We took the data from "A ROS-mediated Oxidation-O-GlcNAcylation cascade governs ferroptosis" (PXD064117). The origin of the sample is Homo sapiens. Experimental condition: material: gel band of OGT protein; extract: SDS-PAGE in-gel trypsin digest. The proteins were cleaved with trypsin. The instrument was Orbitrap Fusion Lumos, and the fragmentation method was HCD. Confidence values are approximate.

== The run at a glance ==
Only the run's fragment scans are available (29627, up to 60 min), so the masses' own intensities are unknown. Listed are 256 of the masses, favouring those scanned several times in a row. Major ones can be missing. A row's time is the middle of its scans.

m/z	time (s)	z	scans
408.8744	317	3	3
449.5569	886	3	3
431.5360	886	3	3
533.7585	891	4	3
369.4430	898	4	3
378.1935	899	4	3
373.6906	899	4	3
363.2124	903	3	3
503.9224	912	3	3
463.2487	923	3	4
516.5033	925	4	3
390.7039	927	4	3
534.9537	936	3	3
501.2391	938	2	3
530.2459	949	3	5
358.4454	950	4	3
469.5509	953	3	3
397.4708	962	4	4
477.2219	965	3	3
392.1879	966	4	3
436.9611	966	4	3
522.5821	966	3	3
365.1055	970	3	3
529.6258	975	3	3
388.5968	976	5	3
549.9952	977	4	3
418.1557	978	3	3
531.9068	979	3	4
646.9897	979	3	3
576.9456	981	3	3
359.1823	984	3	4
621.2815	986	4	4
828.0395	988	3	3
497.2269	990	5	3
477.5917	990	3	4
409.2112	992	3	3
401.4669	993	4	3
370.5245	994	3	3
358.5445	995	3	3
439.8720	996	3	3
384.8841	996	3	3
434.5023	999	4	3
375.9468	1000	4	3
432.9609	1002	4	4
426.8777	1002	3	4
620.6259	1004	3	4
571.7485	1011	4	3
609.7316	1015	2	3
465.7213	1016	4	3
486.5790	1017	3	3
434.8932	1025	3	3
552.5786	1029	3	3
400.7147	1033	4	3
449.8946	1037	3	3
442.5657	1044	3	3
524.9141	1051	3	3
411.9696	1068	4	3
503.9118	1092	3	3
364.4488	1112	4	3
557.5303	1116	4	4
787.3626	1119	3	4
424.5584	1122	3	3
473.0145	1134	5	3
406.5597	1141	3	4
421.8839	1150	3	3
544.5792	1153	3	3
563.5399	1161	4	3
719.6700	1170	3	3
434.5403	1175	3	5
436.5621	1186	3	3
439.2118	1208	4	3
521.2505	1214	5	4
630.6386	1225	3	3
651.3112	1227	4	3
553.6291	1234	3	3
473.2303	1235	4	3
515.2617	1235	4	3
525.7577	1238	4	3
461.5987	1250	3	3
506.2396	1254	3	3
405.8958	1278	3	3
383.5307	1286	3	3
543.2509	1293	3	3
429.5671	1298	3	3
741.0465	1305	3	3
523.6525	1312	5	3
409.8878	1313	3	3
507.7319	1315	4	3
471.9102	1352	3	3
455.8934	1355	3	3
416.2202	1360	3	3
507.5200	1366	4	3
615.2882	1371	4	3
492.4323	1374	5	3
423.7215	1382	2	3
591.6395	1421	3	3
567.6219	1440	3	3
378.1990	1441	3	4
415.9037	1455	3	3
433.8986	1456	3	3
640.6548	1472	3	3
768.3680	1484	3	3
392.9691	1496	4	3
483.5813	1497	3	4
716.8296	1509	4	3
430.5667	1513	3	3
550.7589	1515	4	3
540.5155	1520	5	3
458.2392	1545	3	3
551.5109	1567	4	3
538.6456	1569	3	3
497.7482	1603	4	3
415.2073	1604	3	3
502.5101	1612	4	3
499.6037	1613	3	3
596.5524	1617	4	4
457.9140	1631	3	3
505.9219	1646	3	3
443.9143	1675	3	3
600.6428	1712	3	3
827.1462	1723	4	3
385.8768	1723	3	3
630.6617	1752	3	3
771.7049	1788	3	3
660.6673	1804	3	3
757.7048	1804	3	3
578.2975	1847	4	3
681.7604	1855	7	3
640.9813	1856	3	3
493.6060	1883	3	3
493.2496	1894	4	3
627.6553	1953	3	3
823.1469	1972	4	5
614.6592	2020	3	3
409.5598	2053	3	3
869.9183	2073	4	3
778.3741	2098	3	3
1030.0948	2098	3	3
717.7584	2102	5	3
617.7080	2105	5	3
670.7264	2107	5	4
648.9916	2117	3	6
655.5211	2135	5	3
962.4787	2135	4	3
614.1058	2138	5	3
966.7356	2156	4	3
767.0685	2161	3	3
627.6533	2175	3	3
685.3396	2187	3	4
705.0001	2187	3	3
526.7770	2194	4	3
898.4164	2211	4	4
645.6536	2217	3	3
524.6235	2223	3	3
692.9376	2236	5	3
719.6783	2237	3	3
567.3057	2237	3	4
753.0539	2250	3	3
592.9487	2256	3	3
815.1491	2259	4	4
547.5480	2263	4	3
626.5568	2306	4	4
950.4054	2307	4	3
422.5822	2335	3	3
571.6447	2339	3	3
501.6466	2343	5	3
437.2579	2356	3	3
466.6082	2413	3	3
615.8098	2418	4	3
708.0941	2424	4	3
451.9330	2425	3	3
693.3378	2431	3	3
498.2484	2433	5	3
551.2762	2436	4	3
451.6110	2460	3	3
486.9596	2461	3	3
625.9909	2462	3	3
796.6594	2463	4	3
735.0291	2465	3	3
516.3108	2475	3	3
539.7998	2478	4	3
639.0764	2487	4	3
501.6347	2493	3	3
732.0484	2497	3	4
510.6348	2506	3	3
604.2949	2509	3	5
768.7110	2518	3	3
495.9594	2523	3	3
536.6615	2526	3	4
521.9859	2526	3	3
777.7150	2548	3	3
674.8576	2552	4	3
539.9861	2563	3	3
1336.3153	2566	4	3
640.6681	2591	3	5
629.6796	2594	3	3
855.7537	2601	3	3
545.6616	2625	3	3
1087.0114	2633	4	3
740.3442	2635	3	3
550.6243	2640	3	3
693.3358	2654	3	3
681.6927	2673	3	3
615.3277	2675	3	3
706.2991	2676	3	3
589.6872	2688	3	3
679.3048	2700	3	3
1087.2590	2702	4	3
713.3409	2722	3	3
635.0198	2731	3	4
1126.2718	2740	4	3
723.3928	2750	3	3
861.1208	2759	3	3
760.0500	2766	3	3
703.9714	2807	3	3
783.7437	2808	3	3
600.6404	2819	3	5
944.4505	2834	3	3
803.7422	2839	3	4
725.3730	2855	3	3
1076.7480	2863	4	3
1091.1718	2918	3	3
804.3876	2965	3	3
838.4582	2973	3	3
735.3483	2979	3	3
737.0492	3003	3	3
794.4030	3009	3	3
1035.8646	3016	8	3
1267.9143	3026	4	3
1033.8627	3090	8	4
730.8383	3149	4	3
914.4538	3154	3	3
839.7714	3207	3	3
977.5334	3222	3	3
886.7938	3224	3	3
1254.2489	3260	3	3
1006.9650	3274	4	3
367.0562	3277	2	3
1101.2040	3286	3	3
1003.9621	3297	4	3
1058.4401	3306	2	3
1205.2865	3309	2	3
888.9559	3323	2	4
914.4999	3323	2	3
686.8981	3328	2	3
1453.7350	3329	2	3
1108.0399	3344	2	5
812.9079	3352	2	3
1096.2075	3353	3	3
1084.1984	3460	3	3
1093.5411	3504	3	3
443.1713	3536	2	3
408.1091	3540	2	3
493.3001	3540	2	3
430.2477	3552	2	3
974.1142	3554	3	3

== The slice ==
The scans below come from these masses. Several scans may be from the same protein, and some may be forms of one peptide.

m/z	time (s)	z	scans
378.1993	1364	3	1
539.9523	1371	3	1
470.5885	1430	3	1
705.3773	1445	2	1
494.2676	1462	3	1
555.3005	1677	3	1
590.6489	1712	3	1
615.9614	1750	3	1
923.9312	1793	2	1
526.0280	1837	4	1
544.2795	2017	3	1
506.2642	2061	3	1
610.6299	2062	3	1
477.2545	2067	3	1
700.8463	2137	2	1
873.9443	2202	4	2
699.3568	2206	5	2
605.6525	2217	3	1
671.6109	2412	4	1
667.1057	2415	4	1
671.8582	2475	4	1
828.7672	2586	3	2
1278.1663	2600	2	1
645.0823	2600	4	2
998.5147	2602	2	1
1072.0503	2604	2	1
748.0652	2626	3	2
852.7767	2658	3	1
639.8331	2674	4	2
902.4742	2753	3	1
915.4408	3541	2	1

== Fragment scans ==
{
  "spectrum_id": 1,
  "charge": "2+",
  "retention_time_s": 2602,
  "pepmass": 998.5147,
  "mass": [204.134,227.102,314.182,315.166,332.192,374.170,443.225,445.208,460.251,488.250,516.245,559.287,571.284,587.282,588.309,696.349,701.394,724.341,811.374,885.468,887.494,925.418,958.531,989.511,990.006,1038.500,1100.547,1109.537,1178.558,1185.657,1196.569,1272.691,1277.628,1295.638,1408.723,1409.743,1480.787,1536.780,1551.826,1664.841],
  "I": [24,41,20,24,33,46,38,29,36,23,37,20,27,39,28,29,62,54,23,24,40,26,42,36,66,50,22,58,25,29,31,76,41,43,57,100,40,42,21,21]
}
Suggested sequence: PEFAAAHSNLASVLQQQGK
Match probability: 99%
Next best: none found
Source protein: UDP-N-acetylglucosamine--peptide N-acetylglucosaminyltransferase 110 kDa subunit (OGT, O15294)
Peaks accounted for: 204.134 y2; 332.192 y3; 460.251 y4; 588.309 y5; 701.394 y6; 887.494 y8; 958.531 y9; 1185.657 y11; 1272.691 y12; 1409.743 y13; 1480.787 y14; 1551.826 y15; 885.468 y17++; 227.102 b2; 374.170 b3; 445.208 b4; 516.245 b5; 587.282 b6; 724.341 b7; 811.374 b8; 925.418 b9; 1038.500 b10; 1109.537 b11; 1196.569 b12; 1295.638 b13; 1408.723 b14; 1536.780 b15; 1664.841 b16; 314.182 y3-H2O; 315.166 y3-NH3; 443.225 y4-NH3; 571.284 y5-NH3; 1178.558 b12-H2O; 1277.628 b13-H2O; 696.349 b14-NH3++; 488.250 a5; 559.287 a6; 989.511 precursor-H2O++; 990.006 precursor-NH3++

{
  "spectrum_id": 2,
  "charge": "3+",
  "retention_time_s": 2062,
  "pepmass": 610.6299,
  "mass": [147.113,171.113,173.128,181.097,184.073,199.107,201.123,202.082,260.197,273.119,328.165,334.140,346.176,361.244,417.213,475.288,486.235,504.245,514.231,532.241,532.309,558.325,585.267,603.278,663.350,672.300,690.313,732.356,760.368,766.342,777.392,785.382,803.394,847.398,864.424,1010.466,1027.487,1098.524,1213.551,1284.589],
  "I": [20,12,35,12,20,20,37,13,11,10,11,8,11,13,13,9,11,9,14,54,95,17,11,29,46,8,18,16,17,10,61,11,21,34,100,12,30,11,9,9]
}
Suggested sequence: ISPTFADAYSNMGNTLK
Match probability: 99%
Next best: none found
Source protein: UDP-N-acetylglucosamine--peptide N-acetylglucosaminyltransferase 110 kDa subunit (OGT, O15294)
Peaks accounted for: 147.113 y1; 260.197 y2; 361.244 y3; 475.288 y4; 532.309 y5; 663.350 y6; 777.392 y7; 864.424 y8; 1027.487 y9; 1098.524 y10; 1213.551 y11; 1284.589 y12; 201.123 b2; 732.356 b7; 803.394 b8; 760.368 y7-NH3; 847.398 y8-NH3; 1010.466 y9-NH3; 785.382 b8-H2O; 173.128 a2; 171.113 PT-CO internal; 181.097 PT-H2O internal; 184.073 SN-H2O internal; 199.107 PT internal; 202.082 SN internal; 273.119 GNT internal; 328.165 PTF-H2O internal; 334.140 FAD internal; 346.176 PTF internal; 417.213 PTFA internal; 532.241 PTFAD internal; 603.278 PTFADA internal

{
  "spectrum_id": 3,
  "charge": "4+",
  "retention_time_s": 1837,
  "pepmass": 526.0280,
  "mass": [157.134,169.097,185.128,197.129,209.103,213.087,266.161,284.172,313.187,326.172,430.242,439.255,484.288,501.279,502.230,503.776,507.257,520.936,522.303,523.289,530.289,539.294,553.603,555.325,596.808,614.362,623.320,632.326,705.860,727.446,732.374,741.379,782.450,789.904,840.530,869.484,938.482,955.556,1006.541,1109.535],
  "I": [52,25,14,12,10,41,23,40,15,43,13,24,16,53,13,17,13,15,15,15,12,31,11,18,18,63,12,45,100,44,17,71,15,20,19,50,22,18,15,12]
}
Suggested sequence: AIQIN[-17.0265]PAFADAHSNLASIHK
Match probability: 70%
Next best: other [30%]
Source protein: UDP-N-acetylglucosamine--peptide N-acetylglucosaminyltransferase 110 kDa subunit (OGT, O15294), if the peptide is right
Peaks accounted for: 284.172 y2; 484.288 y4; 555.325 y5; 782.450 y7; 869.484 y8; 1006.541 y9; 503.776 y9++; 539.294 y10++; 596.808 y11++; 632.326 y12++; 705.860 y13++; 741.379 y14++; 789.904 y15++; 185.128 b2; 313.187 b3; 523.289 b5; 266.161 y2-H2O; 530.289 y10-H2O++; 623.320 y12-H2O++; 732.374 y14-H2O++; 157.134 a2; 169.097 PA internal; 209.103 AH internal; 502.230 PAFAD internal

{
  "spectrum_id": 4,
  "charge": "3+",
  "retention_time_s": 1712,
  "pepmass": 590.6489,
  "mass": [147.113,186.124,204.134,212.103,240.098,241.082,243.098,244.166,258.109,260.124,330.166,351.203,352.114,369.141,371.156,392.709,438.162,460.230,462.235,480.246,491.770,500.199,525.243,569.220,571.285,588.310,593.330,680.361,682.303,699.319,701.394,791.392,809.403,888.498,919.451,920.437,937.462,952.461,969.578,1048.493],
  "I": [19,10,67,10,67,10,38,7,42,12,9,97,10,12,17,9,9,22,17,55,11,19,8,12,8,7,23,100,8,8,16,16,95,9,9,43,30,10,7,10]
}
Compared with scan 1, the neutral mass is about 226.09 Da lighter. Shared peaks include scan 1's y2, y5 and y6. Shifted by that mass: that scan's b9 to 699.319 (b7 here).
Suggested sequence: FAAAHSNLASVLQQQGK
Match probability: 80%
Next best: other [20%]
Source protein: UDP-N-acetylglucosamine--peptide N-acetylglucosaminyltransferase 110 kDa subunit (OGT, O15294), if the peptide is right
Peaks accounted for: 147.113 y1; 204.134 y2; 588.310 y5; 701.394 y6; 351.203 y6++; 593.330 y11++; 699.319 b7; 186.124 y2-H2O; 571.285 y5-NH3; 952.461 b10-H2O

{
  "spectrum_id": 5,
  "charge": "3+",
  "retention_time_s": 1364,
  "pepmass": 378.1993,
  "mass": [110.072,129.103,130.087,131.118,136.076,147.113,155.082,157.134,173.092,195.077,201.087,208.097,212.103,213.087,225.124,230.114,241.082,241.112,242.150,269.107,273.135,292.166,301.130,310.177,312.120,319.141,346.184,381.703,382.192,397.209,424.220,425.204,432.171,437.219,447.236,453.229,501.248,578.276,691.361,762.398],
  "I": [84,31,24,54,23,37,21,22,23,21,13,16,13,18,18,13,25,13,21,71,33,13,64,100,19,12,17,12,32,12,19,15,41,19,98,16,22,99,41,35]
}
Suggested sequence: LQEALMHYK
Match probability: 98%
Next best: none found
Source protein: UDP-N-acetylglucosamine--peptide N-acetylglucosaminyltransferase 110 kDa subunit (OGT, O15294)
Peaks accounted for: 147.113 y1; 310.177 y2; 447.236 y3; 578.276 y4; 691.361 y5; 346.184 y5++; 762.398 y6; 381.703 y6++; 242.150 b2; 129.103 y1-H2O; 130.087 y1-NH3; 292.166 y2-H2O; 437.219 y7-H2O++; 501.248 y8-H2O++; 225.124 b2-NH3; 424.220 b4-H2O; 425.204 b4-NH3; 173.092 EA-CO internal; 201.087 EA internal; 241.112 MH-CO internal; 269.107 MH internal; 273.135 HY-CO internal; 301.130 HY internal; 382.192 LMH internal; 432.171 MHY internal; 453.229 ALMH internal; 110.072 immonium H; 136.076 immonium Y

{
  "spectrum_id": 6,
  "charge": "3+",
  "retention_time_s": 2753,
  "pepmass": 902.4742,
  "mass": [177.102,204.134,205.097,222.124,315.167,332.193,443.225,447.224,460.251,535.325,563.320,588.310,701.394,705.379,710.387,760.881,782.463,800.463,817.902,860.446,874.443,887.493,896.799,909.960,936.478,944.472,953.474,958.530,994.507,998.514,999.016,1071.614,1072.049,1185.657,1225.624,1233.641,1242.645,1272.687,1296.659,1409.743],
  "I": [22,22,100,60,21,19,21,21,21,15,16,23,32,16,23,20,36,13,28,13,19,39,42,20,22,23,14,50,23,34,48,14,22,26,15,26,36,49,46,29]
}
Against scan 1, this peptide measures about 709.39 Da heavier. Recurring here: that scan's y4, y5, y6, y8, y9, y11, y12 and y13. Shifted by that mass: scan 1's b2 to 936.478 (b8 here), b5 to 1225.624 (b11 here), b6 to 1296.659 (b12 here).
Suggested sequence: KALEVFPEFAAAHSNLASVLQQQGK + a sodium ion in place of a proton (+21.982 Da) (site open)
Match probability: 90%
Next best: none found
Source protein: UDP-N-acetylglucosamine--peptide N-acetylglucosaminyltransferase 110 kDa subunit (OGT, O15294)
Peaks accounted for: 204.134 y2; 332.193 y3; 460.251 y4; 588.310 y5; 701.394 y6; 800.463 y7; 887.493 y8; 958.530 y9; 1071.614 y10; 1185.657 y11; 1272.687 y12; 1409.743 y13; 705.379 y13++; 998.514 y19++; 1072.049 y20++; 563.320 b5; 710.387 b6; 936.478 b8; 1225.624 b11; 1296.659 b12; 760.881 b14++; 817.902 b15++; 874.443 b16++; 909.960 b17++; 953.474 b18++; 315.167 y3-NH3; 443.225 y4-NH3; 447.224 b4-NH3; 944.472 b18-H2O++; 994.507 b19-NH3++; 1242.645 b23-H2O++; 535.325 a5; 896.799 precursor-NH3+++; 999.016 y19++ iso1

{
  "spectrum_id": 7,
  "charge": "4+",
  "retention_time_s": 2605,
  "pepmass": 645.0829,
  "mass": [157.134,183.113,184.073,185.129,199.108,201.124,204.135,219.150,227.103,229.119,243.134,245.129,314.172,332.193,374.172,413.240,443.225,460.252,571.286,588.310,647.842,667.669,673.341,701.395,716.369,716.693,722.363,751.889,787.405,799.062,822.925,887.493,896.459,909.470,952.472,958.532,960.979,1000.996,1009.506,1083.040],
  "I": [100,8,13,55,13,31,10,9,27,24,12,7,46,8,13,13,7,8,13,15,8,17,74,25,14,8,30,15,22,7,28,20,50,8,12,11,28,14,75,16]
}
Suggested sequence: no reliable match

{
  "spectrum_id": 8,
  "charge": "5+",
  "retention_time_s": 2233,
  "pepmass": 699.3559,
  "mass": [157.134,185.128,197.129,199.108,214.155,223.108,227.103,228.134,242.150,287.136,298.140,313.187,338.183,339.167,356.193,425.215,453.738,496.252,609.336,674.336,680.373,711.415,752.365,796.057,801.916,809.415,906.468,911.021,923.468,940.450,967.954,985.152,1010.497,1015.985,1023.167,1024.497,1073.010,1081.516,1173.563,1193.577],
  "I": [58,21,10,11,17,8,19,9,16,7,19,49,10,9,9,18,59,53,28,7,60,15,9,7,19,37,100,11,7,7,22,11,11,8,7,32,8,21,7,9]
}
Suggested sequence: AIQINPAFADAHSN[+0.9840]LASIHKDSGNIPEAIASYR
Match probability: 30%
Next best: AIQINPAFADAHSNLASIHKDSGN[+0.9840]IPEAIASYR [25%]; AIQIN[+0.9840]PAFADAHSNLASIHKDSGNIPEAIASYR [25%]; other [20%]
The doubt is over which residue is modified.
Source protein: UDP-N-acetylglucosamine--peptide N-acetylglucosaminyltransferase 110 kDa subunit (OGT, O15294), if the peptide is right
Fragments explained for the leading candidate: 338.183 y2; 425.215 y3; 496.252 y4; 609.336 y5; 680.373 y6; 809.415 y7; 906.468 y8; 453.738 y8++; 985.152 y28+++; 1023.167 y29+++; 185.128 b2; 313.187 b3; 157.134 a2; 199.108 PE-CO internal; 214.155 IQ-CO internal; 227.103 PE internal; 228.134 IN internal; 242.150 IQ internal; 298.140 PEA internal; 356.193 QIN internal

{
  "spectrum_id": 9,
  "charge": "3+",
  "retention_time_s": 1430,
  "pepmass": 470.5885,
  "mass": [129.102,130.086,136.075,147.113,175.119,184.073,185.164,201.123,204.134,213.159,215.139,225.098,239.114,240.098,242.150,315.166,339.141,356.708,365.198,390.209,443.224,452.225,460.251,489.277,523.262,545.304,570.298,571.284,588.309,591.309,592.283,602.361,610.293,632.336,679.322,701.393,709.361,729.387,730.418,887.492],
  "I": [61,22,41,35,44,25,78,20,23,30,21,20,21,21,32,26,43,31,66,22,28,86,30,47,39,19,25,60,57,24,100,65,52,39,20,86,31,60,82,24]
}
Relative to scan 1, the neutral mass is about 586.27 Da lighter. The peaks in common include that scan's y2, y4, y5, y6 and y8. Shifted by that mass: scan 1's b8 to 225.098 (b2 here), b9 to 339.141 (b3 here), b10 to 452.225 (b4 here), b11 to 523.262 (b5 here), b12 to 610.293 (b6 here).
Suggested sequence: HSNLASVLQQQGK
Match probability: 99%
Next best: none found
Source protein: UDP-N-acetylglucosamine--peptide N-acetylglucosaminyltransferase 110 kDa subunit (OGT, O15294)
Peaks accounted for: 147.113 y1; 204.134 y2; 460.251 y4; 588.309 y5; 701.393 y6; 887.492 y8; 225.098 b2; 339.141 b3; 452.225 b4; 523.262 b5; 610.293 b6; 709.361 b7; 129.102 y1-H2O; 130.086 y1-NH3; 315.166 y3-NH3; 443.224 y4-NH3; 571.284 y5-NH3; 592.283 b6-H2O; 185.164 VL-CO internal; 213.159 VL internal; 242.150 LQ internal

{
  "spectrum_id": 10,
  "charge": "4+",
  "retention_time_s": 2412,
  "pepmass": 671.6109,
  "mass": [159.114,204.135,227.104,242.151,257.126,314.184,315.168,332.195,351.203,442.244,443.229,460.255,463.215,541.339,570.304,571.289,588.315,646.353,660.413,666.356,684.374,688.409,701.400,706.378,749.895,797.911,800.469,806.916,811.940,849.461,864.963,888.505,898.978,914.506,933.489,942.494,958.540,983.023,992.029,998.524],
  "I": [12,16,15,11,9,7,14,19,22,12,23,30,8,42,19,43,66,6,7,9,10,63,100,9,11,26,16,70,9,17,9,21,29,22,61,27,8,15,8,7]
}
Relative to scan 6, the neutral mass is about 21.99 Da lighter. The peaks in common include scan 6's y2, y3, y4, y5, y6, y7, y9 and y19++. Moved by the same mass, divided by the ion's charge: that scan's b5 to 541.339, b6 to 688.409, b8 to 914.506, b14++ to 749.895, b15++ to 806.916.
Suggested sequence: KALEVFPEFAAAHSNLASVLQQQGK
Match probability: 99%
Next best: none found
Source protein: UDP-N-acetylglucosamine--peptide N-acetylglucosaminyltransferase 110 kDa subunit (OGT, O15294)
Peaks accounted for: 204.135 y2; 332.195 y3; 460.255 y4; 588.315 y5; 701.400 y6; 351.203 y6++; 800.469 y7; 958.540 y9; 811.940 y16++; 998.524 y19++; 541.339 b5; 688.409 b6; 914.506 b8; 706.378 b13++; 749.895 b14++; 806.916 b15++; 898.978 b17++; 942.494 b18++; 992.029 b19++; 314.184 y3-H2O; 315.168 y3-NH3; 442.244 y4-H2O; 443.229 y4-NH3; 571.289 y5-NH3; 684.374 y6-NH3; 797.911 b15-H2O++; 933.489 b18-H2O++; 983.023 b19-H2O++; 660.413 a6; 227.104 PE internal; 242.151 LQ internal; 257.126 QQ internal

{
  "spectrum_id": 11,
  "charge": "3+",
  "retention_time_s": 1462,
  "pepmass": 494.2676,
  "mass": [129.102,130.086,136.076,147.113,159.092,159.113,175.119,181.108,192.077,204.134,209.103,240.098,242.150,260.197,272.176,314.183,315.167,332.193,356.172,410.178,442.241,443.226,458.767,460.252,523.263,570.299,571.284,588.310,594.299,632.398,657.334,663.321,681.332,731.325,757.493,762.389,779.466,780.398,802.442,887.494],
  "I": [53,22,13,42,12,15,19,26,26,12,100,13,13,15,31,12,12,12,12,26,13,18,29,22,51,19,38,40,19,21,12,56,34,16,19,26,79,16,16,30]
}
Against scan 9, this peptide measures about 71.04 Da heavier. Recurring here: scan 9's y1, y2, y4, y5 and y8. Moved by the same mass: scan 9's b3 to 410.178 (b4 here), b4 to 523.263 (b5 here), b5 to 594.299 (b6 here), b6 to 681.332 (b7 here), b7 to 780.398 (b8 here).
Suggested sequence: AHSNLASVLQQQGK
Match probability: 99%
Next best: none found
Source protein: UDP-N-acetylglucosamine--peptide N-acetylglucosaminyltransferase 110 kDa subunit (OGT, O15294)
Peaks accounted for: 147.113 y1; 204.134 y2; 332.193 y3; 460.252 y4; 588.310 y5; 887.494 y8; 209.103 b2; 410.178 b4; 523.263 b5; 594.299 b6; 681.332 b7; 780.398 b8; 129.102 y1-H2O; 130.086 y1-NH3; 314.183 y3-H2O; 315.167 y3-NH3; 442.241 y4-H2O; 443.226 y4-NH3; 571.284 y5-NH3; 663.321 b7-H2O; 762.389 b8-H2O; 181.108 a2; 242.150 LQ internal

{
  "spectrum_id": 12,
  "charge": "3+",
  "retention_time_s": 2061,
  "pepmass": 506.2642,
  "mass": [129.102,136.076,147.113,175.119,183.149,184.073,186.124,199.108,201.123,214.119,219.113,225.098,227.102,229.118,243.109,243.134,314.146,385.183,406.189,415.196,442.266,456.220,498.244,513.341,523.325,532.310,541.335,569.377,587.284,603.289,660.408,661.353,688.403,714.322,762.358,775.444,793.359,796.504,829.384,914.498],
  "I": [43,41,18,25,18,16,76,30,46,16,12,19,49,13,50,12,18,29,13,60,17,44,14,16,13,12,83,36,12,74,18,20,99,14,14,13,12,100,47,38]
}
Against scan 10, this peptide measures about 1166.64 Da lighter. The peaks in common include that scan's b5, b6 and b8. Shifted by that mass, divided by the ion's charge: that scan's y19++ to 415.196 (y8++ here).
Suggested sequence: KALEVFPEFAAAHS
Match probability: 99%
Next best: none found
Source protein: UDP-N-acetylglucosamine--peptide N-acetylglucosaminyltransferase 110 kDa subunit (OGT, O15294)
Peaks accounted for: 243.109 y2; 314.146 y3; 385.183 y4; 456.220 y5; 603.289 y6; 829.384 y8; 415.196 y8++; 442.266 b4; 541.335 b5; 688.403 b6; 914.498 b8; 225.098 y2-H2O; 714.322 y7-H2O; 406.189 y8-H2O++; 523.325 b5-H2O; 513.341 a5; 660.408 a6; 199.108 PE-CO internal; 201.123 EV-CO internal; 214.119 AAA internal; 219.113 FA internal; 227.102 PE internal; 229.118 EV internal; 243.134 LE internal; 587.284 PEFAAA internal

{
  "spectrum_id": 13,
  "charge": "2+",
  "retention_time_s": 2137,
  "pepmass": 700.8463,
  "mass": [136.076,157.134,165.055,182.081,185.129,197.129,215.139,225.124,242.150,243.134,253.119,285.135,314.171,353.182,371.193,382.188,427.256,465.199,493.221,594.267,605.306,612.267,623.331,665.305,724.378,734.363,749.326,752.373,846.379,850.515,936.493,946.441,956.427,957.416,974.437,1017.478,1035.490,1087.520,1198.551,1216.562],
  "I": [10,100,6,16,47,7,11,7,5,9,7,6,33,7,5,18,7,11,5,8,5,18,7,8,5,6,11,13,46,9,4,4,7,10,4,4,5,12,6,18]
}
Suggested sequence: AIELQPHFPDAY
Match probability: 99%
Next best: none found
Source protein: UDP-N-acetylglucosamine--peptide N-acetylglucosaminyltransferase 110 kDa subunit (OGT, O15294)
Peaks accounted for: 182.081 y1; 253.119 y2; 465.199 y4; 612.267 y5; 749.326 y6; 846.379 y7; 974.437 y8; 1087.520 y9; 1216.562 y10; 185.129 b2; 314.171 b3; 427.256 b4; 936.493 b8; 956.427 y8-H2O; 957.416 y8-NH3; 1198.551 y10-H2O; 157.134 a2; 215.139 IE-CO internal; 225.124 IE-H2O internal; 242.150 LQ internal; 243.134 IE internal; 285.135 HF internal; 353.182 ELQ-H2O internal; 371.193 ELQ internal; 382.188 PHF internal; 594.267 PHFPD internal; 665.305 PHFPDA internal; 136.076 immonium Y

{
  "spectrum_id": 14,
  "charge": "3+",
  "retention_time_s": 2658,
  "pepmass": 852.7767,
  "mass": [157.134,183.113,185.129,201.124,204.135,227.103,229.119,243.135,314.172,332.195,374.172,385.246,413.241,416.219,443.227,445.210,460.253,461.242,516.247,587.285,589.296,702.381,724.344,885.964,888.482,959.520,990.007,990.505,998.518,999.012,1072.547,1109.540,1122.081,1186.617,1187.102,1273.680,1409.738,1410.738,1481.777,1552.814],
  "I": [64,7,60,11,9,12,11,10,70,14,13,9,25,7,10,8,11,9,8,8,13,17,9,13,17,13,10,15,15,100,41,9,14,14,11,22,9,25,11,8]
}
Relative to scan 10, this peptide measures about 127.11 Da lighter. The peaks in common include scan 10's y2, y3 and y4.
Suggested sequence: ALEVFPEFAAAHSNLASVLQ[+0.9840]QQGK
Match probability: 70%
Next best: ALEVFPEFAAAHSNLASVLQQ[+0.9840]QGK [25%]
The doubt is over which residue is modified.
Source protein: UDP-N-acetylglucosamine--peptide N-acetylglucosaminyltransferase 110 kDa subunit (OGT, O15294)
Fragments explained for the leading candidate: 204.135 y2; 332.195 y3; 460.253 y4; 589.296 y5; 702.381 y6; 888.482 y8; 959.520 y9; 1273.680 y12; 1410.738 y13; 1481.777 y14; 1552.814 y15; 885.964 y17++; 999.012 y19++; 1072.547 y20++; 1122.081 y21++; 185.129 b2; 314.172 b3; 413.241 b4; 443.227 y4-NH3; 990.007 y19-H2O++; 990.505 y19-NH3++; 157.134 a2; 385.246 a4; 201.124 EV-CO internal; 227.103 PE internal; 229.119 EV internal; 243.135 LE internal; 374.172 FPE internal; 445.210 PEFA internal; 516.247 PEFAA internal; 587.285 PEFAAA internal

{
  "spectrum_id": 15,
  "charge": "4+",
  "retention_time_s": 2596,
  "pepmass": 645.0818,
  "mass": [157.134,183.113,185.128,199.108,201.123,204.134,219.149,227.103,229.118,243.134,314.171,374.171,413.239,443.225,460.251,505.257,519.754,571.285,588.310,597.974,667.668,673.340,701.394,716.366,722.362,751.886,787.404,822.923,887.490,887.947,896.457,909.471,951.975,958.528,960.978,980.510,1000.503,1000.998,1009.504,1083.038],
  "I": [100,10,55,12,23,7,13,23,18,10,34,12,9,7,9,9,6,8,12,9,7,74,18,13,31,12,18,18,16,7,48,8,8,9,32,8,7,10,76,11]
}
Suggested sequence: unidentified

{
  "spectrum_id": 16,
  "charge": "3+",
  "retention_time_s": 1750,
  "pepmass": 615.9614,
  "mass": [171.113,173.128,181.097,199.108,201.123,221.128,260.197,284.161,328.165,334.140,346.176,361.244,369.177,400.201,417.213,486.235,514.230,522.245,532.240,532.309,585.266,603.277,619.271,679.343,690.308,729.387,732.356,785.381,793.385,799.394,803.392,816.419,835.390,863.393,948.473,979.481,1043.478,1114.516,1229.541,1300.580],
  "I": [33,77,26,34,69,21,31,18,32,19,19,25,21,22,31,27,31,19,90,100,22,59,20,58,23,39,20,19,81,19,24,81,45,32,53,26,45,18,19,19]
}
Relative to scan 2, the neutral mass is about 15.99 Da heavier. The peaks in common include scan 2's b2, b7, b8, y2, y3 and y5. Moved by the same mass: scan 2's y6 to 679.343, y7 to 793.385, y9 to 1043.478, y10 to 1114.516, y11 to 1229.541.
Suggested sequence: ISPTFADAYSNM[+15.9949]GNTLK
Match probability: 99%
Next best: none found
Source protein: UDP-N-acetylglucosamine--peptide N-acetylglucosaminyltransferase 110 kDa subunit (OGT, O15294)
Peaks accounted for: 260.197 y2; 361.244 y3; 532.309 y5; 679.343 y6; 793.385 y7; 1043.478 y9; 522.245 y9++; 1114.516 y10; 1229.541 y11; 1300.580 y12; 201.123 b2; 732.356 b7; 803.392 b8; 729.387 y7-CH4SO; 816.419 y8-CH4SO; 863.393 y8-NH3; 979.481 y9-CH4SO; 785.381 b8-H2O; 173.128 a2; 171.113 PT-CO internal; 181.097 PT-H2O internal; 199.108 PT internal; 328.165 PTF-H2O internal; 334.140 FAD internal; 346.176 PTF internal; 417.213 PTFA internal; 532.240 PTFAD internal; 603.277 PTFADA internal

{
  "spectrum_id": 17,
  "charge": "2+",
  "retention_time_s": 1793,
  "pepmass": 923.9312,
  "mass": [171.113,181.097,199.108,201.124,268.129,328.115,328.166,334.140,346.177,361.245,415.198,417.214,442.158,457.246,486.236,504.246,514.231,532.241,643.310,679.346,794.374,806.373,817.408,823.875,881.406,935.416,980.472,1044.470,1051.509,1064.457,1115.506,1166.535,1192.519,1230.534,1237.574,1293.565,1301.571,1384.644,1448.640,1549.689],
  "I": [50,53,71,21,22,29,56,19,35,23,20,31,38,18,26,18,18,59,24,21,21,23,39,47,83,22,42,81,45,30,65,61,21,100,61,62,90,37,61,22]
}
Relative to scan 16, this peptide measures about 0.99 Da heavier. Recurring here: scan 16's b2, y3 and y6. Shifted by that mass: that scan's y7 to 794.374, y9 to 1044.470, y10 to 1115.506, y11 to 1230.534, y12 to 1301.571.
Suggested sequence: ISPTFADAYSN[+0.9840]M[+15.9949]GNTLK
Match probability: 95%
Next best: ISPTFADAYSNM[+15.9949]GN[+0.9840]TLK [5%]
The doubt is over which residue is modified.
Source protein: UDP-N-acetylglucosamine--peptide N-acetylglucosaminyltransferase 110 kDa subunit (OGT, O15294)
Fragments explained for the leading candidate: 361.245 y3; 679.346 y6; 794.374 y7; 881.406 y8; 1044.470 y9; 1115.506 y10; 1230.534 y11; 1301.571 y12; 1448.640 y13; 1549.689 y14; 823.875 y15++; 201.124 b2; 817.408 y8-CH4SO; 980.472 y9-CH4SO; 1051.509 y10-CH4SO; 1166.535 y11-CH4SO; 1237.574 y12-CH4SO; 1384.644 y13-CH4SO; 328.166 PTF-H2O internal; 334.140 FAD internal; 346.177 PTF internal; 417.214 PTFA internal; 532.241 PTFAD internal

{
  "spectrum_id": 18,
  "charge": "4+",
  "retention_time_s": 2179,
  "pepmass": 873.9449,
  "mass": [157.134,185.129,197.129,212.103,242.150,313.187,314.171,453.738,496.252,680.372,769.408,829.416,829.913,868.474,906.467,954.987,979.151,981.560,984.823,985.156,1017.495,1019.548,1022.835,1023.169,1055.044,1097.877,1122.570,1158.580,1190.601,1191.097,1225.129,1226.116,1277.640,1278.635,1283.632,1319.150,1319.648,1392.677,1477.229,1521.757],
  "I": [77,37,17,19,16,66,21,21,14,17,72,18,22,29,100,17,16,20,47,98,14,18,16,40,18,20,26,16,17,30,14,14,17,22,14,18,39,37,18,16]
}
Suggested sequence: AIQINPAFADAHSN[+0.9840]LASIHKDSGNIPEAIASYR
Match probability: 55%
Next best: AIQINPAFADAHSNLASIHKDSGN[+0.9840]IPEAIASYR [15%]; other [30%]
The doubt is over which residue is modified.
Source protein: UDP-N-acetylglucosamine--peptide N-acetylglucosaminyltransferase 110 kDa subunit (OGT, O15294), if the peptide is right
Fragments explained for the leading candidate: 496.252 y4; 680.372 y6; 906.467 y8; 453.738 y8++; 1019.548 y9; 1277.640 y12; 1392.677 y13; 829.416 y15++; 1122.570 y21++; 1191.097 y22++; 1319.648 y25++; 1477.229 y28++; 985.156 y28+++; 1023.169 y29+++; 185.129 b2; 313.187 b3; 157.134 a2; 212.103 NP internal; 242.150 IQ internal; 314.171 EAI internal; 829.913 y15++ iso1; 1278.635 y12 iso1

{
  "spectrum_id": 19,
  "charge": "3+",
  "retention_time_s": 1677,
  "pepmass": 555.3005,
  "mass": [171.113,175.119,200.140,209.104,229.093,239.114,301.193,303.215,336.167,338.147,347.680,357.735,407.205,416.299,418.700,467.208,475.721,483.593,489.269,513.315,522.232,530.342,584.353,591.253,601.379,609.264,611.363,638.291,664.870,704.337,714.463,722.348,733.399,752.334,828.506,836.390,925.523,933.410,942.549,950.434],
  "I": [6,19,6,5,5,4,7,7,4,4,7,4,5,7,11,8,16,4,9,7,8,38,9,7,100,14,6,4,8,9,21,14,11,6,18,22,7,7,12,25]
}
Suggested sequence: PTHADSLNNLANIKR
Match probability: 99%
Next best: none found
Source protein: UDP-N-acetylglucosamine--peptide N-acetylglucosaminyltransferase 110 kDa subunit (OGT, O15294)
Peaks accounted for: 175.119 y1; 303.215 y2; 416.299 y3; 530.342 y4; 601.379 y5; 301.193 y5++; 714.463 y6; 357.735 y6++; 828.506 y7; 942.549 y8; 664.870 y12++; 733.399 y13++; 489.269 y13+++; 336.167 b3; 407.205 b4; 522.232 b5; 609.264 b6; 722.348 b7; 836.390 b8; 418.700 b8++; 950.434 b9; 475.721 b9++; 200.140 y3-NH3++; 513.315 y4-NH3; 584.353 y5-NH3; 925.523 y8-NH3; 591.253 b6-H2O; 704.337 b7-H2O; 933.410 b9-NH3; 467.208 b9-NH3++; 171.113 a2; 209.104 HA internal; 229.093 NN internal; 239.114 TH internal

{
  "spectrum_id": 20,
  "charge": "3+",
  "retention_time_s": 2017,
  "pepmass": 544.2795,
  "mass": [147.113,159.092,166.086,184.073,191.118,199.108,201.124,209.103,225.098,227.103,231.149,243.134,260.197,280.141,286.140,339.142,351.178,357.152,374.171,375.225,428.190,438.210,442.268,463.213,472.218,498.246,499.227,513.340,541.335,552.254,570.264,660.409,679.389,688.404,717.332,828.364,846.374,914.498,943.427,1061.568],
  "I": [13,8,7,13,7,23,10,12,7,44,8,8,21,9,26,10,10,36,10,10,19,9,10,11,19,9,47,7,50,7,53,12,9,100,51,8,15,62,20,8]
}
Against scan 12, this peptide measures about 114.05 Da heavier. Recurring here: scan 12's b4, b5, b6 and b8. Shifted by that mass: scan 12's y2 to 357.152 (y3 here), y3 to 428.190 (y4 here), y4 to 499.227 (y5 here), y5 to 570.264 (y6 here), y6 to 717.332 (y7 here).
Suggested sequence: KALEVFPEFAAAHSN
Match probability: 99%
Next best: none found
Source protein: UDP-N-acetylglucosamine--peptide N-acetylglucosaminyltransferase 110 kDa subunit (OGT, O15294)
Peaks accounted for: 357.152 y3; 428.190 y4; 499.227 y5; 570.264 y6; 717.332 y7; 846.374 y8; 943.427 y9; 472.218 y9++; 442.268 b4; 541.335 b5; 688.404 b6; 914.498 b8; 1061.568 b9; 339.142 y3-H2O; 552.254 y6-H2O; 828.364 y8-H2O; 463.213 y9-H2O++; 513.340 a5; 660.409 a6; 199.108 PE-CO internal; 209.103 AH internal; 225.098 HS internal; 227.103 PE internal; 243.134 LE internal; 280.141 AAH internal; 351.178 AAAH internal; 374.171 FPE internal

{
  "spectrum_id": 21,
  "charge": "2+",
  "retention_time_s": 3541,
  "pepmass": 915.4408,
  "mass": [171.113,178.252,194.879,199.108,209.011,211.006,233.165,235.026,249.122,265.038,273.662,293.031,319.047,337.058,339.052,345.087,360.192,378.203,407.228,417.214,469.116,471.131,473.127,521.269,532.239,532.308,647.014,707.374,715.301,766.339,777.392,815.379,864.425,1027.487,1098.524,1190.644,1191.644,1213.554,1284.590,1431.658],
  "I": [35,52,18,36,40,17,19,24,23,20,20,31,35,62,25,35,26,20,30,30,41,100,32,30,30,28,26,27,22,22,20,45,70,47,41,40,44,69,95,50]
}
Same neutral mass as scan 2, in a different charge state, but 25 min later. The peaks in common include that scan's y5, y7, y8, y9, y10, y11 and y12.
Suggested sequence: ISPTFADAYSNMGNTLK
Match probability: 99%
Next best: none found
Source protein: UDP-N-acetylglucosamine--peptide N-acetylglucosaminyltransferase 110 kDa subunit (OGT, O15294)
Peaks accounted for: 532.308 y5; 777.392 y7; 864.425 y8; 1027.487 y9; 1098.524 y10; 1213.554 y11; 1284.590 y12; 1431.658 y13; 815.379 y15++; 417.214 PTFA internal; 532.239 PTFAD internal

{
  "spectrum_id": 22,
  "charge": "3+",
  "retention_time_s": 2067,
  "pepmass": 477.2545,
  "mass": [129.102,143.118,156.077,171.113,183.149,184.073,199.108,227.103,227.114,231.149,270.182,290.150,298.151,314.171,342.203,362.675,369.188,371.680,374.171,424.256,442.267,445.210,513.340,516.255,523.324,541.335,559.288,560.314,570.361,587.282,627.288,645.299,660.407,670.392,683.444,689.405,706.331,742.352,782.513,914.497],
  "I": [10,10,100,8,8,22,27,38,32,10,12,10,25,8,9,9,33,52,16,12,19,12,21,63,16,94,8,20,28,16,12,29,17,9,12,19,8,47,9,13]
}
Compared with scan 12, this peptide measures about 87.03 Da lighter. Recurring here: scan 12's b4, b5 and b8. Moved by the same mass: scan 12's y2 to 156.077 (y1 here), y3 to 227.114 (y2 here), y4 to 298.151 (y3 here), y5 to 369.188 (y4 here), y6 to 516.255 (y5 here).
Suggested sequence: KALEVFPEFAAAH
Match probability: 99%
Next best: none found
Source protein: UDP-N-acetylglucosamine--peptide N-acetylglucosaminyltransferase 110 kDa subunit (OGT, O15294)
Peaks accounted for: 156.077 y1; 227.114 y2; 298.151 y3; 369.188 y4; 516.255 y5; 645.299 y6; 742.352 y7; 371.680 y7++; 445.210 y8++; 442.267 b4; 541.335 b5; 914.497 b8; 627.288 y6-H2O; 362.675 y7-H2O++; 424.256 b4-H2O; 523.324 b5-H2O; 670.392 b6-H2O; 513.340 a5; 199.108 PE-CO internal; 227.103 PE internal; 290.150 FAA internal; 314.171 ALE internal; 342.203 LEV internal; 374.171 FPE internal; 587.282 PEFAAA internal

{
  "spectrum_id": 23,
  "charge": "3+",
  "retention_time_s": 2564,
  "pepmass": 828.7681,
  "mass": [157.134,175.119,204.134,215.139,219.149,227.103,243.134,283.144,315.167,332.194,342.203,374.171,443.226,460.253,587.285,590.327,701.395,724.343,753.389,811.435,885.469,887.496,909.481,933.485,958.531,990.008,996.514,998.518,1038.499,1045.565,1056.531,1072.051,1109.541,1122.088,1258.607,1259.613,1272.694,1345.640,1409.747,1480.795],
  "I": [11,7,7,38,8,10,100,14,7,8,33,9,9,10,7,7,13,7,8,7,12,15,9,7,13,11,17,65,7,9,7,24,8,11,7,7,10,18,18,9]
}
Compared with scan 10, the neutral mass is about 199.13 Da lighter. The peaks in common include that scan's y2, y3, y4, y6, y9 and y19++. Shifted by that mass: scan 10's b5 to 342.203 (b3 here).
Suggested sequence: LEVFPEFAAAHSNLASVLQQQGK
Match probability: 99%
Next best: none found
Source protein: UDP-N-acetylglucosamine--peptide N-acetylglucosaminyltransferase 110 kDa subunit (OGT, O15294)
Peaks accounted for: 204.134 y2; 332.194 y3; 460.253 y4; 701.395 y6; 887.496 y8; 958.531 y9; 1272.694 y12; 1409.747 y13; 1480.795 y14; 885.469 y17++; 998.518 y19++; 1072.051 y20++; 243.134 b2; 342.203 b3; 315.167 y3-NH3; 443.226 y4-NH3; 990.008 y19-NH3++; 215.139 a2; 227.103 PE internal; 374.171 FPE internal; 587.285 PEFAAA internal

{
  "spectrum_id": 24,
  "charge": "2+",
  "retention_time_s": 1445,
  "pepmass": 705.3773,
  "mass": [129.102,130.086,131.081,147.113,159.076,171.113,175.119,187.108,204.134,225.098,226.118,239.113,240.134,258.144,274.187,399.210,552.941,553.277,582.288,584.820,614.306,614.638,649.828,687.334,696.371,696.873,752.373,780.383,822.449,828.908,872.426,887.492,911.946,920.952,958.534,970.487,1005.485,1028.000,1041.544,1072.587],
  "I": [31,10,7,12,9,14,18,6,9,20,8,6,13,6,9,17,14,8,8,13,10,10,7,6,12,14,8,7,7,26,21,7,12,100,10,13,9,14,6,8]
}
The same neutral mass as scan 9, at another charge and at about the same time. Shared peaks include scan 9's b2, y1, y2 and y8.
Suggested sequence: HSNLASVLQQQGK
Match probability: 99%
Next best: none found
Source protein: UDP-N-acetylglucosamine--peptide N-acetylglucosaminyltransferase 110 kDa subunit (OGT, O15294)
Peaks accounted for: 147.113 y1; 204.134 y2; 887.492 y8; 958.534 y9; 225.098 b2; 822.449 b8; 129.102 y1-H2O; 130.086 y1-NH3; 187.108 y2-NH3; 584.820 y11-NH3++; 696.371 precursor-H2O++; 240.134 ASV-H2O internal; 258.144 ASV internal; 696.873 precursor-H2O++ iso1

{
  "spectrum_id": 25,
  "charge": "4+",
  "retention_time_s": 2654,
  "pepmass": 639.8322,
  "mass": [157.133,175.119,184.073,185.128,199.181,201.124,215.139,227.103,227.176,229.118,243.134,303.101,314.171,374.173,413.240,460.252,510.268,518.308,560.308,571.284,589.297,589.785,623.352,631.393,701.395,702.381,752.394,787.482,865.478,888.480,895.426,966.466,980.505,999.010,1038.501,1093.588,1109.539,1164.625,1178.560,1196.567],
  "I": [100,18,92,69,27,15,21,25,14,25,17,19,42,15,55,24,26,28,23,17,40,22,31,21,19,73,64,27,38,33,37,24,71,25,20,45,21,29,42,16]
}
Suggested sequence: ALEVFPEFAAAHSNLASVLQ[+0.9840]QQGK
Match probability: 85%
Next best: other [15%]
Source protein: UDP-N-acetylglucosamine--peptide N-acetylglucosaminyltransferase 110 kDa subunit (OGT, O15294)
Peaks accounted for: 460.252 y4; 589.297 y5; 702.381 y6; 888.480 y8; 999.010 y19++; 185.128 b2; 314.171 b3; 413.240 b4; 560.308 b5; 157.133 a2; 374.173 FPE internal

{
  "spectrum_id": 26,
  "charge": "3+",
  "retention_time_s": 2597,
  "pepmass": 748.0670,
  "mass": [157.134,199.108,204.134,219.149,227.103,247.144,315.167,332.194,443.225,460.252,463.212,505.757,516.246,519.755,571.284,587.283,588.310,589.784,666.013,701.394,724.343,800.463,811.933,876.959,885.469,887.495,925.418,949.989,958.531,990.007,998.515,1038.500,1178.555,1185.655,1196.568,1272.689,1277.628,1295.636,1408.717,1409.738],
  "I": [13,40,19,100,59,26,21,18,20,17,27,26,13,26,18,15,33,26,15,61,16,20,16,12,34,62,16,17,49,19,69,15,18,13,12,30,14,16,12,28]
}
Compared with scan 23, this peptide measures about 242.10 Da lighter. The peaks in common include scan 23's y4, y6, y8, y9, y12, y13, y17++ and y19++.
Suggested sequence: VFPEFAAAHSNLASVLQQQGK
Match probability: 90%
Next best: none found
Source protein: UDP-N-acetylglucosamine--peptide N-acetylglucosaminyltransferase 110 kDa subunit (OGT, O15294)
Peaks accounted for: 204.134 y2; 332.194 y3; 460.252 y4; 588.310 y5; 701.394 y6; 800.463 y7; 887.495 y8; 958.531 y9; 1185.655 y11; 1272.689 y12; 1409.738 y13; 811.933 y16++; 885.469 y17++; 949.989 y18++; 998.515 y19++; 666.013 y19+++; 247.144 b2; 315.167 y3-NH3; 443.225 y4-NH3; 571.284 y5-NH3; 876.959 y17-NH3++; 990.007 y19-NH3++; 219.149 a2; 199.108 PE-CO internal; 227.103 PE internal; 516.246 PEFAA internal; 587.283 PEFAAA internal

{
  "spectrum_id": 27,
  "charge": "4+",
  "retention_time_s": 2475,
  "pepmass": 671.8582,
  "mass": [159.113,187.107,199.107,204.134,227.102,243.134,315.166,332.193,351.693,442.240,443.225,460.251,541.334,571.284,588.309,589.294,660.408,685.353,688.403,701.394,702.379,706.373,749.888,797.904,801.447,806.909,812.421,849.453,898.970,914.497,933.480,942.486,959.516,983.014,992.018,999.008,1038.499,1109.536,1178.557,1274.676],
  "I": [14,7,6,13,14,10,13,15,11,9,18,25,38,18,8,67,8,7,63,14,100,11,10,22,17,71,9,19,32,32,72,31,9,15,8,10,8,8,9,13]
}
Against scan 10, the neutral mass is about 0.99 Da heavier. The peaks in common include that scan's b14++, b15++, b17++, b18++, b19++, y2, y3 and y4. Moved by the same mass, divided by the ion's charge: that scan's y5 to 589.294, y6 to 702.379, y6++ to 351.693, y7 to 801.447, y9 to 959.516.
Suggested sequence: KALEVFPEFAAAHSNLASVLQ[+0.9840]QQGK
Match probability: 95%
Next best: none found
Source protein: UDP-N-acetylglucosamine--peptide N-acetylglucosaminyltransferase 110 kDa subunit (OGT, O15294)
Peaks accounted for: 204.134 y2; 332.193 y3; 460.251 y4; 589.294 y5; 702.379 y6; 351.693 y6++; 801.447 y7; 959.516 y9; 812.421 y16++; 999.008 y19++; 541.334 b5; 688.403 b6; 914.497 b8; 1274.676 b12; 706.373 b13++; 749.888 b14++; 806.909 b15++; 898.970 b17++; 942.486 b18++; 992.018 b19++; 187.107 y2-NH3; 315.166 y3-NH3; 442.240 y4-H2O; 443.225 y4-NH3; 685.353 y6-NH3; 797.904 b15-H2O++; 933.480 b18-H2O++; 983.014 b19-H2O++; 660.408 a6; 199.107 PE-CO internal; 227.102 PE internal; 243.134 LE internal

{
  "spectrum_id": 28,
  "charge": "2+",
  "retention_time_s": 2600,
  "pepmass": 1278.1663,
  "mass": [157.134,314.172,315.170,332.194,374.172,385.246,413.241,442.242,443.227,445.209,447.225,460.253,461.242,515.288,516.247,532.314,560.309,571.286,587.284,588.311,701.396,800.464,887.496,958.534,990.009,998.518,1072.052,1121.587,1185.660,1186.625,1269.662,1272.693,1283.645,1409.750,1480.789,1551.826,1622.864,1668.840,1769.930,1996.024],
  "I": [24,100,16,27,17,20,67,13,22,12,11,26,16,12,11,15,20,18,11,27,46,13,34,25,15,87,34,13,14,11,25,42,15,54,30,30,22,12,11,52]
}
Against scan 25, the neutral mass is about 0.98 Da lighter. The peaks in common include that scan's b3, b4, b5 and y4. Moved by the same mass, divided by the ion's charge: scan 25's y5 to 588.311, y6 to 701.396, y8 to 887.496, y19++ to 998.518.
Suggested sequence: ALEVFPEFAAAHSNLASVLQQQGK
Match probability: 99%
Next best: none found
Source protein: UDP-N-acetylglucosamine--peptide N-acetylglucosaminyltransferase 110 kDa subunit (OGT, O15294)
Peaks accounted for: 332.194 y3; 460.253 y4; 588.311 y5; 701.396 y6; 800.464 y7; 887.496 y8; 958.534 y9; 1185.660 y11; 1272.693 y12; 1409.750 y13; 1480.789 y14; 1551.826 y15; 1622.864 y16; 1769.930 y17; 1996.024 y19; 998.518 y19++; 1072.052 y20++; 1121.587 y21++; 314.172 b3; 413.241 b4; 560.309 b5; 1283.645 b12; 1668.840 b16; 315.170 y3-NH3; 442.242 y4-H2O; 443.227 y4-NH3; 571.286 y5-NH3; 990.009 y19-NH3++; 157.134 a2; 385.246 a4; 532.314 a5; 1269.662 precursor-NH3++; 374.172 FPE internal; 445.209 PEFA internal; 516.247 PEFAA internal; 587.284 PEFAAA internal

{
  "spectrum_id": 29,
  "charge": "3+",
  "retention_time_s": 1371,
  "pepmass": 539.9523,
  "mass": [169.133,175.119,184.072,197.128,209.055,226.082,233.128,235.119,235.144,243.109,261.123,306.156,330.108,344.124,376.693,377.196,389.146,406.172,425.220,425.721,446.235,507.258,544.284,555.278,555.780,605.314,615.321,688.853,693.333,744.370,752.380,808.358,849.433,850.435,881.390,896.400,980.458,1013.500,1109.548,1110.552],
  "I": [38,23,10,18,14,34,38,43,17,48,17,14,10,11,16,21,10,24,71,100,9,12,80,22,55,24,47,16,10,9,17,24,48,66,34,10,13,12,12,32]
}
Suggested sequence: LQEALM[+15.9949]HYKEAIR
Match probability: 60%
Next best: other [40%]
Source protein: UDP-N-acetylglucosamine--peptide N-acetylglucosaminyltransferase 110 kDa subunit (OGT, O15294), if the peptide is right
Peaks accounted for: 175.119 y1; 688.853 y11++; 615.321 y10-H2O++; 744.370 y12-NH3++

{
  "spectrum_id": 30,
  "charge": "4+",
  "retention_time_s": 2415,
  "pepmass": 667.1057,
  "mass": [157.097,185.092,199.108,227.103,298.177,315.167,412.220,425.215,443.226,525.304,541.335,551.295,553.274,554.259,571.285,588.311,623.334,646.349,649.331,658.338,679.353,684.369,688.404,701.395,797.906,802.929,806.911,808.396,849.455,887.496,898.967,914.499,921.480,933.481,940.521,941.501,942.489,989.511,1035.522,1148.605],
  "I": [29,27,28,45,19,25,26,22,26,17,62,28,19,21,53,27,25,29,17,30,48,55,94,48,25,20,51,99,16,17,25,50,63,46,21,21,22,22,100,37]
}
Suggested sequence: KALEVFPEFAAAHSNLAS[-18.0106]VLQQQGK
Match probability: 20%
Next best: KALEVFPEFAAAHS[-18.0106]NLASVLQQQGK [15%]; other [65%]
The doubt is over which residue is modified.
Source protein: UDP-N-acetylglucosamine--peptide N-acetylglucosaminyltransferase 110 kDa subunit (OGT, O15294), if the peptide is right
Fragments explained for the leading candidate: 588.311 y5; 701.395 y6; 940.521 y9; 802.929 y16++; 989.511 y19++; 541.335 b5; 688.404 b6; 914.499 b8; 806.911 b15++; 898.967 b17++; 933.481 b18++; 315.167 y3-NH3; 443.226 y4-NH3; 571.285 y5-NH3; 684.369 y6-NH3; 797.906 b15-H2O++; 199.108 PE-CO internal; 227.103 PE internal

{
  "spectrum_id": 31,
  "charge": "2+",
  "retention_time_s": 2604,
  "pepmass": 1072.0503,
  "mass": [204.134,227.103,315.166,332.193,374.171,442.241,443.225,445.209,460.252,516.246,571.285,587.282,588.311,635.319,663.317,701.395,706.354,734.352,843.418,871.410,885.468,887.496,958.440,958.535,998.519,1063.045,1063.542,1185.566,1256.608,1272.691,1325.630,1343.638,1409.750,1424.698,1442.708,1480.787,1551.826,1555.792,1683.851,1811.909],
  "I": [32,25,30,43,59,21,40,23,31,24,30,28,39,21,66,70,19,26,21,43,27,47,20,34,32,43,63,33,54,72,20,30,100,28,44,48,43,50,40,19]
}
Relative to scan 26, the neutral mass is about 99.09 Da lighter. Recurring here: scan 26's y5, y6, y8, y9, y12, y13, y17++ and y19++.
Suggested sequence: FPEFAAAHSNLASVLQQQGK
Match probability: 99%
Next best: none found
Source protein: UDP-N-acetylglucosamine--peptide N-acetylglucosaminyltransferase 110 kDa subunit (OGT, O15294)
Peaks accounted for: 204.134 y2; 332.193 y3; 460.252 y4; 588.311 y5; 701.395 y6; 887.496 y8; 958.535 y9; 1272.691 y12; 1409.750 y13; 1480.787 y14; 1551.826 y15; 885.468 y17++; 998.519 y19++; 374.171 b3; 663.317 b6; 734.352 b7; 871.410 b8; 958.440 b9; 1185.566 b11; 1256.608 b12; 1343.638 b13; 1442.708 b14; 1555.792 b15; 1683.851 b16; 1811.909 b17; 315.166 y3-NH3; 442.241 y4-H2O; 443.225 y4-NH3; 571.285 y5-NH3; 1325.630 b13-H2O; 1424.698 b14-H2O; 635.319 a6; 706.354 a7; 843.418 a8; 1063.045 precursor-H2O++; 1063.542 precursor-NH3++; 227.103 PE internal; 445.209 PEFA internal; 516.246 PEFAA internal; 587.282 PEFAAA internal

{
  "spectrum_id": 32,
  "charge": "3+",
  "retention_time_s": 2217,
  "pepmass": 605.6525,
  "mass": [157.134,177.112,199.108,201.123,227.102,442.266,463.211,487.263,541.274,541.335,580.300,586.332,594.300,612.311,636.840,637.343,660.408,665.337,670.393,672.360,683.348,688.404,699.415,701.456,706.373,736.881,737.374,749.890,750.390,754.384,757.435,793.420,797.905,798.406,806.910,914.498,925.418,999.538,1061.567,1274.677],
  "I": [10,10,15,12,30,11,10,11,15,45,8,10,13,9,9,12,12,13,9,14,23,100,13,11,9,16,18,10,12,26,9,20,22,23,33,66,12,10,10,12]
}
Against scan 20, this peptide measures about 184.12 Da heavier. Shared peaks include that scan's b4, b5, b6, b8 and b9. Moved by the same mass: that scan's y3 to 541.274 (y5 here), y4 to 612.311 (y6 here), y5 to 683.348 (y7 here), y6 to 754.384 (y8 here).
Suggested sequence: KALEVFPEFAAAHSNLA
Match probability: 99%
Next best: none found
Source protein: UDP-N-acetylglucosamine--peptide N-acetylglucosaminyltransferase 110 kDa subunit (OGT, O15294)
Peaks accounted for: 541.274 y5; 612.311 y6; 683.348 y7; 754.384 y8; 442.266 b4; 541.335 b5; 688.404 b6; 914.498 b8; 1061.567 b9; 1274.677 b12; 706.373 b13++; 749.890 b14++; 806.910 b15++; 594.300 y6-H2O; 665.337 y7-H2O; 670.393 b6-H2O; 797.905 b15-H2O++; 660.408 a6; 199.108 PE-CO internal; 227.102 PE internal; 750.390 b14++ iso1; 798.406 b15-H2O++ iso1

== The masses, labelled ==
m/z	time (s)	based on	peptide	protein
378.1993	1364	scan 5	LQEALMHYK	OGT
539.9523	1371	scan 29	LQEALM[+15.9949]HYKEAIR (uncertain)	OGT, if the peptide is right
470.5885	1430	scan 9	HSNLASVLQQQGK	OGT
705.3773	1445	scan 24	HSNLASVLQQQGK	OGT
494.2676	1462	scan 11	AHSNLASVLQQQGK	OGT
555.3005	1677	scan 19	PTHADSLNNLANIKR	OGT
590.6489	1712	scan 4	FAAAHSNLASVLQQQGK (uncertain)	OGT, if the peptide is right
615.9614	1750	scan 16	ISPTFADAYSNM[+15.9949]GNTLK	OGT
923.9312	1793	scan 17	ISPTFADAYSN[+0.9840]M[+15.9949]GNTLK (site uncertain)	OGT
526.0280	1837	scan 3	AIQIN[-17.0265]PAFADAHSNLASIHK (uncertain)	OGT, if the peptide is right
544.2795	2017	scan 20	KALEVFPEFAAAHSN	OGT
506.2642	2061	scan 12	KALEVFPEFAAAHS	OGT
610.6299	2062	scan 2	ISPTFADAYSNMGNTLK	OGT
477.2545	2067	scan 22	KALEVFPEFAAAH	OGT
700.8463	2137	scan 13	AIELQPHFPDAY	OGT
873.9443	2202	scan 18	AIQINPAFADAHSN[+0.9840]LASIHKDSGNIPEAIASYR (uncertain)	OGT, if the peptide is right
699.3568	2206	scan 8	AIQINPAFADAHSN[+0.9840]LASIHKDSGNIPEAIASYR (only a guess)	OGT, if the peptide is right
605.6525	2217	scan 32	KALEVFPEFAAAHSNLA	OGT
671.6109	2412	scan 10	KALEVFPEFAAAHSNLASVLQQQGK	OGT
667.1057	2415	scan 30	KALEVFPEFAAAHSNLAS[-18.0106]VLQQQGK (only a guess)	OGT, if the peptide is right
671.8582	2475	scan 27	KALEVFPEFAAAHSNLASVLQ[+0.9840]QQGK	OGT
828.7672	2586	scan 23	LEVFPEFAAAHSNLASVLQQQGK	OGT
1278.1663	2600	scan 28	ALEVFPEFAAAHSNLASVLQQQGK	OGT
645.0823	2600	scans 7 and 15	unassigned	-
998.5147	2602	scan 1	PEFAAAHSNLASVLQQQGK	OGT
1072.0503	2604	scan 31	FPEFAAAHSNLASVLQQQGK	OGT
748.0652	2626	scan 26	VFPEFAAAHSNLASVLQQQGK	OGT
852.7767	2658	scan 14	ALEVFPEFAAAHSNLASVLQ[+0.9840]QQGK (site uncertain)	OGT
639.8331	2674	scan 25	ALEVFPEFAAAHSNLASVLQ[+0.9840]QQGK	OGT
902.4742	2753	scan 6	KALEVFPEFAAAHSNLASVLQQQGK with a sodium ion in place of a proton (+21.982 Da); the site is not settled	OGT
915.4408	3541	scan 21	ISPTFADAYSNMGNTLK	OGT

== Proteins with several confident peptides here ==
- Scans 1, 2, 5, 6, 9, 10, 11, 12, 13, 14, 16, 17, 19, 20, 21, 22, 23, 24, 25, 26, 27, 28, 31 and 32: 16 peptides of UDP-N-acetylglucosamine--peptide N-acetylglucosaminyltransferase 110 kDa subunit (OGT, O15294). These scans cover residues 285-296, 324-338, 352-385 and 390-406 of its 1046 residues. Scans 3, 4, 8, 18, 29 and 30 may belong here too.